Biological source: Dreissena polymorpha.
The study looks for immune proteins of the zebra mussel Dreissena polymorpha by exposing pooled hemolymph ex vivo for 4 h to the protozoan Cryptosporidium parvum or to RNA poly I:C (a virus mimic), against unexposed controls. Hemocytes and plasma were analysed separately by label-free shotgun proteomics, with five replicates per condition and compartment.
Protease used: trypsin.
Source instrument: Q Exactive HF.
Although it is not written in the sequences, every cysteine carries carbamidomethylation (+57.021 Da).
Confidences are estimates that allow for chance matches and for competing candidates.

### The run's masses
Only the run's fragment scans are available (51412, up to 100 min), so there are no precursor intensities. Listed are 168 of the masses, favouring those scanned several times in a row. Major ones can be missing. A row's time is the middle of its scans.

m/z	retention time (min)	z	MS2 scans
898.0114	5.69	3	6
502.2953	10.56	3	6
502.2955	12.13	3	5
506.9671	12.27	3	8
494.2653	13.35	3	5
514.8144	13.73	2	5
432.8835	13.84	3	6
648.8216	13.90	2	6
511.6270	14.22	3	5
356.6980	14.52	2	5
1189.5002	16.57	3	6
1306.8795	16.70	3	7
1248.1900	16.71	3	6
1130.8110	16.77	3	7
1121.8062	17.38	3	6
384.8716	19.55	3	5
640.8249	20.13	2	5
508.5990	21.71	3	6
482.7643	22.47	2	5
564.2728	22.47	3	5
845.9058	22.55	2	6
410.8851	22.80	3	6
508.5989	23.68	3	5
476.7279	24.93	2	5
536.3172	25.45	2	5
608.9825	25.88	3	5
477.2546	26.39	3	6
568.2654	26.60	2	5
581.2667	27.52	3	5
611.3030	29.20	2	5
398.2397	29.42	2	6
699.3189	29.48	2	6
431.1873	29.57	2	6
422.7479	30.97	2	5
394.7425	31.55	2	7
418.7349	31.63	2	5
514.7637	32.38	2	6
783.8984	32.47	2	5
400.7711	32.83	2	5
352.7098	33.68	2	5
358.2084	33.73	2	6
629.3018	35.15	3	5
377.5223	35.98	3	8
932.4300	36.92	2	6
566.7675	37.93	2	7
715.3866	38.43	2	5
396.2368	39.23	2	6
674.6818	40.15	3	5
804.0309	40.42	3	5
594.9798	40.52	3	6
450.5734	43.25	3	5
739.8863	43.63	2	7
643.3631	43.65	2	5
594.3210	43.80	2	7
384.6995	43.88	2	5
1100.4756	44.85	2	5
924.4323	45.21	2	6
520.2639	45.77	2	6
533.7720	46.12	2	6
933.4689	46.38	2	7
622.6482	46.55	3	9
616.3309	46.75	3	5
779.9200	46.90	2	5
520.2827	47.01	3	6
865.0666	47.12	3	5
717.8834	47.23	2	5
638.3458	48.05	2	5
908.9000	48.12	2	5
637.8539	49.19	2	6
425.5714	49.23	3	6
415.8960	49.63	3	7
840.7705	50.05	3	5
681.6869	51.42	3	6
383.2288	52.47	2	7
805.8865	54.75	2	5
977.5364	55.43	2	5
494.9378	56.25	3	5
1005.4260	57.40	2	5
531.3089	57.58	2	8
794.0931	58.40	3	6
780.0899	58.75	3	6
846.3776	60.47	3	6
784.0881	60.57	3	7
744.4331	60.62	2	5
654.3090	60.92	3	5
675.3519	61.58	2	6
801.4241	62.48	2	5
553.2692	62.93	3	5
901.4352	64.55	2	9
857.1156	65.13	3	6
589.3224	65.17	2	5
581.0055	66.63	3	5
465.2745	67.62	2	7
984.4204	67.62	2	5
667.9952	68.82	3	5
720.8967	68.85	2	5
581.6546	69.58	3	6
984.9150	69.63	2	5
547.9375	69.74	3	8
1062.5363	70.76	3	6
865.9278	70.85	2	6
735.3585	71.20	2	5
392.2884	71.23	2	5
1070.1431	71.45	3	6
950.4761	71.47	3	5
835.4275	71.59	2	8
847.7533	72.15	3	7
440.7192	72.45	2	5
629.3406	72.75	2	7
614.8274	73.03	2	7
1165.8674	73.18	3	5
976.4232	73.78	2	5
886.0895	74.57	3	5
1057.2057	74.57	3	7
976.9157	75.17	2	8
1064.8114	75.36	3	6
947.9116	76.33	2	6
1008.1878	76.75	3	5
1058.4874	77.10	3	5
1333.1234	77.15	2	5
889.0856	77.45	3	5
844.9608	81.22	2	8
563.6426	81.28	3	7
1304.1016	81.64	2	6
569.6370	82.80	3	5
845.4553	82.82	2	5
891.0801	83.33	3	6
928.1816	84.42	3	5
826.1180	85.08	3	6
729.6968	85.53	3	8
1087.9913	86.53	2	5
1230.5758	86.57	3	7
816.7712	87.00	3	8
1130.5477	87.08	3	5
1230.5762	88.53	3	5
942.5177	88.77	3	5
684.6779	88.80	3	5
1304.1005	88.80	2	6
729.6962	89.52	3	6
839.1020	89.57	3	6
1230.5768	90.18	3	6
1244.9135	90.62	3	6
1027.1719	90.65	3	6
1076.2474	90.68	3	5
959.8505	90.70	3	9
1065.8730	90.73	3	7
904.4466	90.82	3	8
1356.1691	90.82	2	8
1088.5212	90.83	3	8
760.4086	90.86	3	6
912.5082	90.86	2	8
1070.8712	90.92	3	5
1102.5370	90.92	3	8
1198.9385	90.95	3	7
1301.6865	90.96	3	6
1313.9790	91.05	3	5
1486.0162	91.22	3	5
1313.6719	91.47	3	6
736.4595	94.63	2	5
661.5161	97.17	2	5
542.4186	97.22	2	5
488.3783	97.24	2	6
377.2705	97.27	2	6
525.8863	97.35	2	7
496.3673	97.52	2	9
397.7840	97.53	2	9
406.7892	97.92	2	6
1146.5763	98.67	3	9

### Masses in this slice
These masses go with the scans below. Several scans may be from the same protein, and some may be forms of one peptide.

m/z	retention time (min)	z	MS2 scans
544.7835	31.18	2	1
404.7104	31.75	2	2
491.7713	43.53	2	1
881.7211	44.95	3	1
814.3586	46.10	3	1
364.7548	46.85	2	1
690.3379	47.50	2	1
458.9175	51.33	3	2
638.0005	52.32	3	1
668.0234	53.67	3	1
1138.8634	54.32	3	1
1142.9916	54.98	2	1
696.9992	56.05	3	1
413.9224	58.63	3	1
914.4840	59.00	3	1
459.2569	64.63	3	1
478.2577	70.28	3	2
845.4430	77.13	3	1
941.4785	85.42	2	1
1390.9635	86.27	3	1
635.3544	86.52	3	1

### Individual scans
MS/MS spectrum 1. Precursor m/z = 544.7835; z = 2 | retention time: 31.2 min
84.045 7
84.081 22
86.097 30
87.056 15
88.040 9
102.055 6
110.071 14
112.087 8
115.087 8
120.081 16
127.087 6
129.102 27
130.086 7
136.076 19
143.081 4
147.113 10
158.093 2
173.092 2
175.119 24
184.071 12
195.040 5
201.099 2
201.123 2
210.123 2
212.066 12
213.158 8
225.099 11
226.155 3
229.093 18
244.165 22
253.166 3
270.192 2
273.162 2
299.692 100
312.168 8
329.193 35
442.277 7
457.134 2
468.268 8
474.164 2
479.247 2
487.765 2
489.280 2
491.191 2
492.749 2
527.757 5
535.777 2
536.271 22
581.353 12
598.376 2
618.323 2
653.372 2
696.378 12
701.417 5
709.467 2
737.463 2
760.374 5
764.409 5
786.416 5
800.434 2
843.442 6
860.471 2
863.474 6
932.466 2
Labelled peaks:
86.097	imm(L/I)
87.056	a1
88.040	imm(D)
112.087	imm(R-NH3)
120.081	imm(F)
158.093	y1-NH3
175.119	y1
201.099	a2
212.066	b2-NH3
229.093	b2
270.192	LR internal
299.692	y5^2+
312.168	y3-NH3
329.193	y3
468.268	y4-NH3
474.164	b4-NH3
479.247	y8-NH3^2+
487.765	y8^2+
491.191	b4
535.777	p-H2O^2+
536.271	p-NH3^2+
581.353	y5-NH3
598.376	y5
696.378	y6-NH3
760.374	b6
843.442	y7-NH3
860.471	y7
Match: NNFDLRPGR (99%)

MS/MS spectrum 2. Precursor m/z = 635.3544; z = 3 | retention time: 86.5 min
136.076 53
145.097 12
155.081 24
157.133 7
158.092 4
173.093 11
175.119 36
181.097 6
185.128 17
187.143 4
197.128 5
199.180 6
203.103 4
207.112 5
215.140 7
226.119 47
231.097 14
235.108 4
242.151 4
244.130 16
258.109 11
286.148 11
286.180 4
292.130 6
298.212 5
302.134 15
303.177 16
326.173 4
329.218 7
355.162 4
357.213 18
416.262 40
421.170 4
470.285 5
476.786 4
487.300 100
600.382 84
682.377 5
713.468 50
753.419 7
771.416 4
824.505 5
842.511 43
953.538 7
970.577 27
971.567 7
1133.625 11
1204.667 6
Labelled peaks:
136.076	imm(Y)
145.097	a2
155.081	b2-H2O
157.133	AL-CO internal
158.092	y1-NH3
173.093	b2
175.119	y1
185.128	AL internal
187.143	LT-CO internal
197.128	LT-H2O internal
203.103	TE-CO internal
207.112	AY-CO internal
215.140	LT internal
226.119	b3-H2O
231.097	TE internal
235.108	AY internal
242.151	LQ internal
244.130	b3
258.109	QE internal
286.148	y2-NH3
292.130	YQ internal
298.212	ALL internal
302.134	TEA internal
303.177	y2
329.218	a4
357.213	b4
416.262	y3
421.170	YQE internal
476.786	y8-H2O^2+
487.300	y4
600.382	y5
682.377	b7-H2O
713.468	y6
753.419	b8-H2O
771.416	b8
824.505	y7-H2O
842.511	y7
953.538	y8-NH3
970.577	y8
1133.625	y9
1204.667	y10
Match: ATALLTEAYQELIALQR (99%)

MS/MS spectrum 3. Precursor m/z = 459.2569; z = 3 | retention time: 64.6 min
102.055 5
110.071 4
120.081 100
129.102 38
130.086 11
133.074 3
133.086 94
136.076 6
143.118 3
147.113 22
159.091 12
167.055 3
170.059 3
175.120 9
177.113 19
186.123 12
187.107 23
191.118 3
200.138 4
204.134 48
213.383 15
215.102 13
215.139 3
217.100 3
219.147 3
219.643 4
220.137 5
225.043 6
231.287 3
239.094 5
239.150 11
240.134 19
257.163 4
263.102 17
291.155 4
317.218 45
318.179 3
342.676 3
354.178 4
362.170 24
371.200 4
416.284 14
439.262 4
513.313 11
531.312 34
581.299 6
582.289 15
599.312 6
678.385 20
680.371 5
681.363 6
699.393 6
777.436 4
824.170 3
Labelled peaks:
120.081	b2-H2O^2+
129.102	y1-H2O
130.086	y1-NH3
147.113	y1
186.123	y2-H2O
187.107	y2-NH3
204.134	y2
215.102	DV internal
239.150	b2-H2O
240.134	b2-NH3
257.163	b2
263.102	FD internal
291.155	b5-H2O^2+
317.218	y3
354.178	b3-NH3
362.170	DVF internal
371.200	b3
416.284	y4
531.312	y5
581.299	b5-H2O
582.289	b5-NH3
599.312	b5
678.385	y6
680.371	b6-H2O
681.363	b6-NH3
777.436	y7
Match: QKNIDVFDVLGK (99%)

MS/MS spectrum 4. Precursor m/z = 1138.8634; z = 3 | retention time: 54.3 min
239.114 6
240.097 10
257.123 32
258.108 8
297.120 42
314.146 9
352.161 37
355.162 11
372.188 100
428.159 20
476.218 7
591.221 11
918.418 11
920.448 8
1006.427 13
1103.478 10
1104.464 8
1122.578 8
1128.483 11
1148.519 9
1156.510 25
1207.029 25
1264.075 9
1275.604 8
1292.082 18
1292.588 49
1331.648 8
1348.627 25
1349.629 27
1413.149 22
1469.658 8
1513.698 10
Labelled peaks:
240.097	GEA-H2O internal
258.108	GEA internal
355.162	GPEA internal
476.218	b4
1006.427	y17-NH3^2+
1156.510	y20^2+
1207.029	y21^2+
1292.082	y23^2+
1292.588	y23^2+ iso1
1348.627	y24^2+
1413.149	y25^2+
1513.698	b27^2+
Match: SKEMIELGITGPEAHEM[+15.9949]CRPEEVEGEAVNR via the M+1 peak (55%)

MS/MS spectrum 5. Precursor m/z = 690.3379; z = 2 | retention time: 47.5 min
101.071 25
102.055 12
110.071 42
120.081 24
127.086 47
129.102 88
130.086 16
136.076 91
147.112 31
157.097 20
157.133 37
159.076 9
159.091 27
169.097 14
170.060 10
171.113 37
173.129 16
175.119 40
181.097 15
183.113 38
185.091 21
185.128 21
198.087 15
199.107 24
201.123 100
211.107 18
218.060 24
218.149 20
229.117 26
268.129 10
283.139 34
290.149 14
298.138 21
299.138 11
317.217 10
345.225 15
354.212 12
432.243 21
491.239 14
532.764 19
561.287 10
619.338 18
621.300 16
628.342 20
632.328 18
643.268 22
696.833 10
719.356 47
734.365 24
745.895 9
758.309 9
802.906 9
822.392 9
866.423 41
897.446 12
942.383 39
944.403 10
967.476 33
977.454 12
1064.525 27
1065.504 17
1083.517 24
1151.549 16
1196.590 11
Labelled peaks:
102.055	a1
120.081	imm(F)
129.102	y1-H2O
130.086	y1-NH3
147.112	y1
201.123	a2
211.107	b2-H2O
218.149	y2
229.117	b2
298.138	b3-H2O
317.217	y3
432.243	y4
532.764	y10^2+
561.287	y5
632.328	y6
719.356	y7
866.423	y8
967.476	y9
1064.525	y10
1151.549	y11
Match: EVSPTFSAEDVAK (99%)

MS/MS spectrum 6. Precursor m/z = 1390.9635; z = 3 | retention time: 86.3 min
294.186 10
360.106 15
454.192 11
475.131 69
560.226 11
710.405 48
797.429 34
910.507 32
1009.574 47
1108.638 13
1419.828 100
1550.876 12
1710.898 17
Labelled peaks:
360.106	b3
475.131	b4
710.405	y6
797.429	y7
910.507	y8
1009.574	y9
1108.638	y10
1419.828	y13
1550.876	y14
1710.898	y15
Match: DEDDIGAGDQGLMFGYATDETEECMPLTVVLSHQLNAK via the M+1 peak (90%)

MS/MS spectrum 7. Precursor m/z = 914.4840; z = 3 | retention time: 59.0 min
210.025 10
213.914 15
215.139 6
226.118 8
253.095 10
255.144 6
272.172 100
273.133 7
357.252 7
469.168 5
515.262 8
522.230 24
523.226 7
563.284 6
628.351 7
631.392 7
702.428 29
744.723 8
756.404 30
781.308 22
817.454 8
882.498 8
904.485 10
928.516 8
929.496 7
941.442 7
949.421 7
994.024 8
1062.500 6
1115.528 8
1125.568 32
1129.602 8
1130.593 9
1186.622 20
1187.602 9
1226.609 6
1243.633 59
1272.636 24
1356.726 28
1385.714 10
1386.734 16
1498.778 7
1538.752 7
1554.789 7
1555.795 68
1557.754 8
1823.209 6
Labelled peaks:
215.139	b2
226.118	QP internal
515.262	b4
563.284	b10^2+
628.351	b5
631.392	y6
702.428	y7
756.404	b6
817.454	y8
904.485	y9
1125.568	b10
1129.602	y11
1186.622	y12
1226.609	y13-NH3
1243.633	y13
1272.636	b11
1356.726	y14
1385.714	b12
Match: TIYHLQPSGQFIIGGPQSDAGLTGRK (99%)

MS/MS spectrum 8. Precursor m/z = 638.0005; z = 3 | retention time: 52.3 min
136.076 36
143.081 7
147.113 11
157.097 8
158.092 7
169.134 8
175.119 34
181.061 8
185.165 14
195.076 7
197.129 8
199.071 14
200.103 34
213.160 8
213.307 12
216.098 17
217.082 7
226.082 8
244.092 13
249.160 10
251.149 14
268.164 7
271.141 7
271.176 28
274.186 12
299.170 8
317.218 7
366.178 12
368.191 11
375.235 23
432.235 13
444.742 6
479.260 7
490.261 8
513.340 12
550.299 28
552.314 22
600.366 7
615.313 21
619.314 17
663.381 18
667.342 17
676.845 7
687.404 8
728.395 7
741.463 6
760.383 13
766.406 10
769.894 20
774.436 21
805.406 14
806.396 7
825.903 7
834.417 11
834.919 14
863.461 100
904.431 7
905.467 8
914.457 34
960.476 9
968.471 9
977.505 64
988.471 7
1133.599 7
Labelled peaks:
147.113	y1
251.149	b2
317.218	y3
366.178	b3
479.260	b4
513.340	y5
550.299	b5
600.366	y6
663.381	b6
687.404	y7
774.436	y8
905.467	y9
Match: LHDIAIQSEMSSSPVAVK (99%)

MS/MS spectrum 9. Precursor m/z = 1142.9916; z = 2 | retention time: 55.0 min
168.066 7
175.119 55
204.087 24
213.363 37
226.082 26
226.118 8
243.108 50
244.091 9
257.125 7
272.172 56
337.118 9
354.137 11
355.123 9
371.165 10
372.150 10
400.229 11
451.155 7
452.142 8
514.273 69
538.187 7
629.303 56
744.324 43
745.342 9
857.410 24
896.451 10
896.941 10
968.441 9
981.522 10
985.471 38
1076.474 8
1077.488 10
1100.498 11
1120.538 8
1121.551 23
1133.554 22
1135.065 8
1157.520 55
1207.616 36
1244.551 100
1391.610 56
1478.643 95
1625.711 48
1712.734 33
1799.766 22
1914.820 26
Labelled peaks:
175.119	y1
226.082	b2-NH3
226.118	QP internal
243.108	b2
244.091	QD internal
257.125	QQ internal
272.172	y2
354.137	b3-NH3
371.165	b3
372.150	QQD internal
400.229	y3
514.273	y4
629.303	y5
744.324	y6
857.410	y7
968.441	y8-NH3
985.471	y8
1100.498	y9
1157.520	y10
1244.551	y11
1391.610	y12
1478.643	y13
1625.711	y14
1712.734	y15
1799.766	y16
1914.820	y17
Match: NQQDSSFSFSGDQIDDNQPR (99%)

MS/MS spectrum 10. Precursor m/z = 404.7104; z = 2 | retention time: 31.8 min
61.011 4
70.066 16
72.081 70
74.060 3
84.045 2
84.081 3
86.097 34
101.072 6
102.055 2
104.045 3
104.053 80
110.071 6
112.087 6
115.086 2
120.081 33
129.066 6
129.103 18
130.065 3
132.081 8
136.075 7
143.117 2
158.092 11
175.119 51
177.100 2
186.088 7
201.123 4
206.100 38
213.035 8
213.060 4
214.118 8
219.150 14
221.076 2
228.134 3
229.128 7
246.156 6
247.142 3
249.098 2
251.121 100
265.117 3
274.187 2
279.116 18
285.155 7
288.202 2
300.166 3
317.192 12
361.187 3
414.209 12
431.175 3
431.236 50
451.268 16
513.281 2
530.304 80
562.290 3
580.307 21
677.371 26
Labelled peaks:
72.081	imm(V)
84.045	imm(Q-NH3)
101.072	imm(Q)
104.053	imm(M)
112.087	imm(R-NH3)
120.081	imm(F)
129.066	AG internal
158.092	y1-NH3
175.119	y1
219.150	FV-CO internal
228.134	VQ internal
247.142	FV internal
251.121	a2
279.116	b2
414.209	y4-NH3
431.236	y4
513.281	y5-NH3
530.304	y5
677.371	y6
Match: MFVQAGR (40%) or MFQVAGR (25%)

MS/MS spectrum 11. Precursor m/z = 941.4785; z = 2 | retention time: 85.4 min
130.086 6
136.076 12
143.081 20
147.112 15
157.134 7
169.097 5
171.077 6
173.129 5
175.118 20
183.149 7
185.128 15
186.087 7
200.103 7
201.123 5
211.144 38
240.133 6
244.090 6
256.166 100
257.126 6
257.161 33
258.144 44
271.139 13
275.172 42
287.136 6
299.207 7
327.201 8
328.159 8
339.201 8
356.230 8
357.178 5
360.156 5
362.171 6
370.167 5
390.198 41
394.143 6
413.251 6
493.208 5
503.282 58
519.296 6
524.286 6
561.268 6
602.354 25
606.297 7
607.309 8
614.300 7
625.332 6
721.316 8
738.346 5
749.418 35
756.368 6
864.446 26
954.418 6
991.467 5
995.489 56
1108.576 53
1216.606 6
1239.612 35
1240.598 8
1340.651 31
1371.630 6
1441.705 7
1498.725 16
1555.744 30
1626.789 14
Labelled peaks:
130.086	y1-NH3
143.081	b2
147.112	y1
157.134	AL-CO internal
185.128	AL internal
186.087	AGG internal
244.090	DQ internal
256.166	b3
257.161	y2-H2O
258.144	y2-NH3
275.172	y2
287.136	AGGT internal
299.207	a4
327.201	b4
357.178	LDQ internal
360.156	IMD internal
362.171	DFV internal
390.198	y3
394.143	MDF internal
493.208	MDFV internal
503.282	y4
524.286	b7-H2O
602.354	y5
625.332	b8-H2O
749.418	y6
756.368	b9-H2O
864.446	y7
995.489	y8
1108.576	y9
1239.612	y10
1340.651	y11
1441.705	y12
1498.725	y13
1555.744	y14
1626.789	y15
Match: AALAGGTTMIMDFVLDQK (99%)

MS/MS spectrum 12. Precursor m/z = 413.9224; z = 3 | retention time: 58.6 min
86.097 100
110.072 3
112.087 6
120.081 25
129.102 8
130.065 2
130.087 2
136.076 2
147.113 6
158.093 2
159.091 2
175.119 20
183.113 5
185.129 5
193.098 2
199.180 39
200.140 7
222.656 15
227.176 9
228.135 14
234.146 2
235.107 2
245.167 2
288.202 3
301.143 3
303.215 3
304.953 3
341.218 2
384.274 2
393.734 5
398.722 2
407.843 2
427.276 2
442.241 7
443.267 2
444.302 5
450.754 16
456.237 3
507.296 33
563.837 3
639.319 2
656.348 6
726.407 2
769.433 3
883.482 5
Labelled peaks:
86.097	imm(L/I)
112.087	imm(R-NH3)
158.093	y1-NH3
175.119	y1
199.180	a2
200.140	IN-CO internal
222.656	y3^2+
227.176	b2
228.135	IN internal
341.218	IIN internal
393.734	y6^2+
427.276	y3-NH3
442.241	y7-NH3^2+
444.302	y3
450.754	y7^2+
507.296	y8^2+
563.837	y9^2+
656.348	y5-NH3
769.433	y6-NH3
883.482	y7-NH3
Match: LIININDLRR (99%)

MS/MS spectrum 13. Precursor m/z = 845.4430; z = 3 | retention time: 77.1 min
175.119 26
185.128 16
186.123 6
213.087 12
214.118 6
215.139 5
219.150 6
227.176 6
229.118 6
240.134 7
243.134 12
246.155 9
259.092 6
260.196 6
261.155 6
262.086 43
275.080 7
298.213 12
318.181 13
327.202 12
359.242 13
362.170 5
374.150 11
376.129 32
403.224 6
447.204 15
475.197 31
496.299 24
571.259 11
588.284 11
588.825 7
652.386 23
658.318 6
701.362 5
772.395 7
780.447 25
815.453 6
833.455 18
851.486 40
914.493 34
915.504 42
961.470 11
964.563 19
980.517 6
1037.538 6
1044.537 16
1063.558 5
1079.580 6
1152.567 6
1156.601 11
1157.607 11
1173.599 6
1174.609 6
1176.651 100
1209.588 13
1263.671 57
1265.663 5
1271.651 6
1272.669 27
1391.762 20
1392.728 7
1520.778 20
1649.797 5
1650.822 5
Labelled peaks:
175.119	y1
185.128	IA internal
186.123	NV-CO internal
213.087	PD internal
214.118	NV internal
215.139	LE-CO internal
227.176	LI internal
229.118	DI internal
243.134	LE internal
246.155	y2
259.092	EE internal
262.086	b2
275.080	CN internal
298.213	LIA internal
318.181	y6-NH3^2+
327.202	NVL internal
359.242	y3
374.150	CNV internal
376.129	b3
447.204	a4
475.197	b4
496.299	y4
571.259	b5-NH3
588.284	b5
588.825	y11^2+
652.386	y6
701.362	b6
772.395	b7
780.447	y7
851.486	y8
964.563	y9
1079.580	y10
1176.651	y11
1263.671	y12
1271.651	b11
1391.762	y13
1520.778	y14
1649.797	y15
Match: TCNVLIALEEQSPDIAQGVHLAR (99%)

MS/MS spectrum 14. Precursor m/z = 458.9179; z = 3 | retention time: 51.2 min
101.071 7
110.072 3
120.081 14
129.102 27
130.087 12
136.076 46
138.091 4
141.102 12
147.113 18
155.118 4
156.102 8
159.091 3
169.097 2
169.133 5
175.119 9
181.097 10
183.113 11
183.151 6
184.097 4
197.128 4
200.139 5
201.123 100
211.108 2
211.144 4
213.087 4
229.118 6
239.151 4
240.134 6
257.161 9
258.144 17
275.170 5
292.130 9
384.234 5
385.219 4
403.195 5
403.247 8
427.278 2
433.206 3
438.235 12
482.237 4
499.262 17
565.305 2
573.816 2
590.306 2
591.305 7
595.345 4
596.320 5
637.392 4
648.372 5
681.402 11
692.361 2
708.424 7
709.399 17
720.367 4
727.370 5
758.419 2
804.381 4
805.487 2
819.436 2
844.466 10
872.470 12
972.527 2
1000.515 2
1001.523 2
Labelled peaks:
101.071	imm(Q)
129.102	y1-H2O
130.087	y1-NH3
136.076	imm(Y)
138.091	y2^2+
147.113	y1
183.151	PI-CO internal
201.123	a2
211.108	b2-H2O
211.144	PI internal
213.087	DP internal
229.118	b2
257.161	y2-H2O
258.144	y2-NH3
275.170	y2
292.130	YQ internal
384.234	NLR internal
385.219	LRD internal
438.235	y3
499.262	NLRD internal
565.305	y9-NH3^2+
573.816	y9^2+
648.372	y5
727.370	b6
Match: DLNLRDPIYQK (98%)

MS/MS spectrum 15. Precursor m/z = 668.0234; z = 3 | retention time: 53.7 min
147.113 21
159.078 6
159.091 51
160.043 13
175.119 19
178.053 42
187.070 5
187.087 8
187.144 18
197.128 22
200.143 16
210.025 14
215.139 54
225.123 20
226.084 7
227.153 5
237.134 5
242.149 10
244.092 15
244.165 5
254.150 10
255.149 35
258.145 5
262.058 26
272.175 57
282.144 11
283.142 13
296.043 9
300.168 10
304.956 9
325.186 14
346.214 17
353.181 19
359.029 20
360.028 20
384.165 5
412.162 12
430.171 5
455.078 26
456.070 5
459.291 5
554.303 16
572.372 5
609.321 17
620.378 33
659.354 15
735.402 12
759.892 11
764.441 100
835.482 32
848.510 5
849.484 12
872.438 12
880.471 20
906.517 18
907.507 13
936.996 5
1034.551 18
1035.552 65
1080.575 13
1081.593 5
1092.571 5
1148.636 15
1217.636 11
Labelled peaks:
147.113	y1
215.139	a2
225.123	b2-H2O
242.149	LGA internal
258.145	y2-NH3
282.144	b3-H2O
346.214	y3
353.181	b4-H2O
459.291	y4
572.372	y5
609.321	y11^2+
759.892	y14^2+
880.471	y17^2+
936.996	y18^2+
1080.575	y10
1217.636	y11
Match: ELGALAMVHAENGHLIAQK (99%)

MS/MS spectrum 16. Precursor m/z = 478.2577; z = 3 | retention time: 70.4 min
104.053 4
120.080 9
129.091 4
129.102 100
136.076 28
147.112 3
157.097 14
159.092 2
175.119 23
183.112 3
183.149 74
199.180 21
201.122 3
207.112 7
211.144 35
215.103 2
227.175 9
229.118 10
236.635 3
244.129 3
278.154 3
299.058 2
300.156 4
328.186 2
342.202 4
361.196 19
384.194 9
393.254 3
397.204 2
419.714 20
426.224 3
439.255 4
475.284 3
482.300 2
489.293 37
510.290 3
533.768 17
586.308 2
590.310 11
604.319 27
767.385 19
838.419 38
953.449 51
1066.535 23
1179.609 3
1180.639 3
Labelled peaks:
129.102	a2
136.076	imm(Y)
157.097	b2
159.092	imm(W)
175.119	y1
183.149	PL-CO internal
199.180	LL-CO internal
201.122	LD-CO internal
211.144	PL internal
227.175	LL internal
229.118	LD internal
236.635	y3-NH3^2+
244.129	DK internal
300.156	LDA internal
342.202	LLD internal
361.196	y2
384.194	y5^2+
419.714	y6^2+
426.224	y10^3+
439.255	PLLD internal
489.293	y3
510.290	PLLDA internal
533.768	y8^2+
586.308	y4-H2O
590.310	y9^2+
604.319	y4
767.385	y5
838.419	y6
953.449	y7
1066.535	y8
1179.609	y9
Match: GVPLLDAYDKWR (99%)

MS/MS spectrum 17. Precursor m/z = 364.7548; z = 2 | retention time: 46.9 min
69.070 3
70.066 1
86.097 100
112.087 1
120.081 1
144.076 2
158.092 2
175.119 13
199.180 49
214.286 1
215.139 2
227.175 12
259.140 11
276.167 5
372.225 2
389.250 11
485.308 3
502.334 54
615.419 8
Labelled peaks:
86.097	imm(L/I)
199.180	a2
227.175	b2
372.225	y4-NH3
389.250	y4
485.308	y5-NH3
502.334	y5
615.419	y6
Match: LLIKGGK (65%)

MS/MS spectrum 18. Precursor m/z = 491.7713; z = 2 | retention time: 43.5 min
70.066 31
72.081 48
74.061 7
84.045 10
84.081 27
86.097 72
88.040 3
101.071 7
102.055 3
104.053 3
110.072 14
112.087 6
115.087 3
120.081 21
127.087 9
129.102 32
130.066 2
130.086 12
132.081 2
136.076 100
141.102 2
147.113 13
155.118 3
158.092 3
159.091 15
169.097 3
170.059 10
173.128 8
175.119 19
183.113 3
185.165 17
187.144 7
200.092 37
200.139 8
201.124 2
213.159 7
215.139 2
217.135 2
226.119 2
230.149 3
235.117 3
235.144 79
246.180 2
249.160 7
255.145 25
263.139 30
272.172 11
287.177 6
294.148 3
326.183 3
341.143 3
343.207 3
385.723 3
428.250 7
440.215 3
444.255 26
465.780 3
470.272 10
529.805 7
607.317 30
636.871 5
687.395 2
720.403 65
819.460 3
Labelled peaks:
70.066	imm(P)
72.081	imm(V)
74.061	imm(T)
86.097	imm(L/I)
112.087	imm(R-NH3)
136.076	imm(Y)
141.102	AP-CO internal
158.092	y1-NH3
169.097	AP internal
175.119	y1
185.165	VL-CO internal
213.159	VL internal
235.144	a2
255.145	y2-NH3
263.139	b2
272.172	y2
326.183	y3-NH3
343.207	y3
444.255	y4
607.317	y5
720.403	y6
819.460	y7
Match: YVLYTAPR (99%)

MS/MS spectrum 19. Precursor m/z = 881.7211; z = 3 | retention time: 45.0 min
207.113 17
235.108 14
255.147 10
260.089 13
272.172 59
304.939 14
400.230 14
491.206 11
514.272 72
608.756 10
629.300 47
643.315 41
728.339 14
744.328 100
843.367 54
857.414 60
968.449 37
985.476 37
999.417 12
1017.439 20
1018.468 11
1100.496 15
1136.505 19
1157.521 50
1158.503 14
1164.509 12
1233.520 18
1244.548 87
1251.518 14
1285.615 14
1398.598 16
Labelled peaks:
207.113	SF-CO internal
235.108	SF internal
255.147	y2-NH3
260.089	SGD internal
272.172	y2
400.230	y3
514.272	y4
629.300	y5
728.339	b7
744.328	y6
843.367	b8
857.414	y7
968.449	y8-NH3
985.476	y8
999.417	b10-H2O
1017.439	b10
1100.496	y9
1136.505	a11
1157.521	y10
1164.509	b11
1233.520	b12-H2O
1244.548	y11
1251.518	b12
1398.598	b13
Match: SGGRNQQDSSFSFSGDQIDDNQPR via the M+1 peak (99%)

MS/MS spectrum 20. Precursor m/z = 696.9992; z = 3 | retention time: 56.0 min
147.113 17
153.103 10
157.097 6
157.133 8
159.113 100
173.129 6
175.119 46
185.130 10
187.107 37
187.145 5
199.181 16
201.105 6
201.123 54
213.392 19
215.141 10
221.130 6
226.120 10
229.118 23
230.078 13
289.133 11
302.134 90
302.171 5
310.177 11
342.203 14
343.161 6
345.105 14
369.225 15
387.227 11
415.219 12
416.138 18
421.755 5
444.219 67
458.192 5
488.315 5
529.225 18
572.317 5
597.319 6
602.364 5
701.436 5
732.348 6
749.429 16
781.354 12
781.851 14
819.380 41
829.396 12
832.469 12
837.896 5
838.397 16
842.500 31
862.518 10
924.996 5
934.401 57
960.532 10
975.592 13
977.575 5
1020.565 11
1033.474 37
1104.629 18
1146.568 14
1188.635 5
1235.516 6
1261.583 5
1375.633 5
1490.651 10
Labelled peaks:
157.133	IA-CO internal
159.113	a2
175.119	y1
185.130	IA internal
187.107	b2
201.123	DI-CO internal
229.118	DI internal
230.078	DN internal
289.133	CK internal
302.134	b3
342.203	DII internal
343.161	NDL internal
345.105	DND internal
387.227	a4
415.219	b4
444.219	y4
458.192	DNDL internal
572.317	y5
732.348	y6
781.354	y14^2+
781.851	y14^2+ iso1
819.380	y7
837.896	y15^2+
934.401	y8
1033.474	y9
1146.568	y10
1261.583	y11
1375.633	y12
1490.651	y13
Match: SVDIIADNDLVDSCKPGDR (99%)

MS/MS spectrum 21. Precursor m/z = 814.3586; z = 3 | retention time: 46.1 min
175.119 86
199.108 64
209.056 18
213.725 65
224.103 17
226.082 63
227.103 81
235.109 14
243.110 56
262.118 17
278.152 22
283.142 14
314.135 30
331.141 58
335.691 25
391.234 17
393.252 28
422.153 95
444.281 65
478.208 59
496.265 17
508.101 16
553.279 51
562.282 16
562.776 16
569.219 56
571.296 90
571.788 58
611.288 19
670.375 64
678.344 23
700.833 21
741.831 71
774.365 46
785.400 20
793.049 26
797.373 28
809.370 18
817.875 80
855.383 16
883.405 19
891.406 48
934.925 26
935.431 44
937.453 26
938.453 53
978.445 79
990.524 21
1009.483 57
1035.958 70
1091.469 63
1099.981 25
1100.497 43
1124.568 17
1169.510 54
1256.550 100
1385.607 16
Compared with scan 9, this peptide measures about 156.09 Da heavier. The peaks in common include that scan's b2 and y1. Shifted by that mass: scan 9's y5 to 785.400 (y6 here).
Labelled peaks:
175.119	y1
226.082	b2-NH3
243.110	b2
335.691	y5^2+
496.265	NQPR internal
562.282	y9-H2O^2+
562.776	y9-NH3^2+
571.296	y9^2+
670.375	y5
700.833	y12^2+
774.365	y13^2+
785.400	y6
809.370	y14-NH3^2+
817.875	y14^2+
883.405	y7-NH3
891.406	y15^2+
934.925	y16^2+
935.431	y16^2+ iso1
978.445	y17^2+
1035.958	y18^2+
1091.469	y19-NH3^2+
1099.981	y19^2+
Match: NQQDSSFSFSGDQIDDNQPRR (99%)

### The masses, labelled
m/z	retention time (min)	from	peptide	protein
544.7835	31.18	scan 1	NNFDLRPGR	S-adenosylmethionine synthase (A0A9D4RC16)
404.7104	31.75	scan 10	MFVQAGR (only a guess)	-
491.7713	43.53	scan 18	YVLYTAPR	DNA replication licensing factor MCM3 (A0A9D3Z3D3)
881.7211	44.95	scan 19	SGGRNQQDSSFSFSGDQIDDNQPR via the M+1 peak	dihydropyrimidinase (A0A9D4MVN4)
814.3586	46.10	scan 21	NQQDSSFSFSGDQIDDNQPRR	dihydropyrimidinase (A0A9D4MVN4)
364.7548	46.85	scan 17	LLIKGGK (uncertain)	dihydropyrimidinase (A0A9D4MVN4), if the peptide is right
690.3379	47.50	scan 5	EVSPTFSAEDVAK	DNA replication licensing factor MCM3 (A0A9D3Z3D3)
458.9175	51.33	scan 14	DLNLRDPIYQK	S-adenosylmethionine synthase (A0A9D4RC16)
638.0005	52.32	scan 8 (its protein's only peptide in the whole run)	LHDIAIQSEMSSSPVAVK	Uncharacterized protein (A0A9D4E077) (rests on one peptide)
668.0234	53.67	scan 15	ELGALAMVHAENGHLIAQK	dihydropyrimidinase (A0A9D4MVN4)
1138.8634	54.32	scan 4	SKEMIELGITGPEAHEM[+15.9949]CRPEEVEGEAVNR via the M+1 peak (uncertain)	dihydropyrimidinase (A0A9D4MVN4), if the peptide is right
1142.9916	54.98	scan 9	NQQDSSFSFSGDQIDDNQPR	dihydropyrimidinase (A0A9D4MVN4)
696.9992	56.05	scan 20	SVDIIADNDLVDSCKPGDR	DNA replication licensing factor MCM3 (A0A9D3Z3D3)
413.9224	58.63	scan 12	LIININDLRR	DNA replication licensing factor MCM3 (A0A9D3Z3D3)
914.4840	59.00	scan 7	TIYHLQPSGQFIIGGPQSDAGLTGRK	S-adenosylmethionine synthase (A0A9D4RC16)
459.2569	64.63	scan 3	QKNIDVFDVLGK	DNA replication licensing factor MCM3 (A0A9D3Z3D3)
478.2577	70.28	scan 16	GVPLLDAYDKWR	dihydropyrimidinase (A0A9D4MVN4)
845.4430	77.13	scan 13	TCNVLIALEEQSPDIAQGVHLAR	S-adenosylmethionine synthase (A0A9D4RC16)
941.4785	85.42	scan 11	AALAGGTTMIMDFVLDQK	dihydropyrimidinase (A0A9D4MVN4)
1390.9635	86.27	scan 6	DEDDIGAGDQGLMFGYATDETEECMPLTVVLSHQLNAK via the M+1 peak	S-adenosylmethionine synthase (A0A9D4RC16)
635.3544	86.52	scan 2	ATALLTEAYQELIALQR	DNA replication licensing factor MCM3 (A0A9D3Z3D3)

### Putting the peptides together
- Scans 1, 6, 7, 13 and 14: 5 peptides of S-adenosylmethionine synthase (DPMN_024154, A0A9D4RC16). These scans cover residues 123-183, 260-285, 371-379 and 383-393 of its 415 residues.
- Scans 2, 3, 5, 12, 18 and 20: 6 peptides of DNA replication licensing factor MCM3 (DPMN_068947, A0A9D3Z3D3). These scans cover residues 48-57, 63-79, 217-235, 272-284, 291-302 and 358-365 of its 691 residues.
- Scans 9, 11, 15, 16, 19 and 21: 6 peptides of dihydropyrimidinase (DPMN_006551, A0A9D4MVN4). These scans cover residues 85-114, 180-198 and 533-557 of its 574 residues. Scans 4 and 17 may belong here too.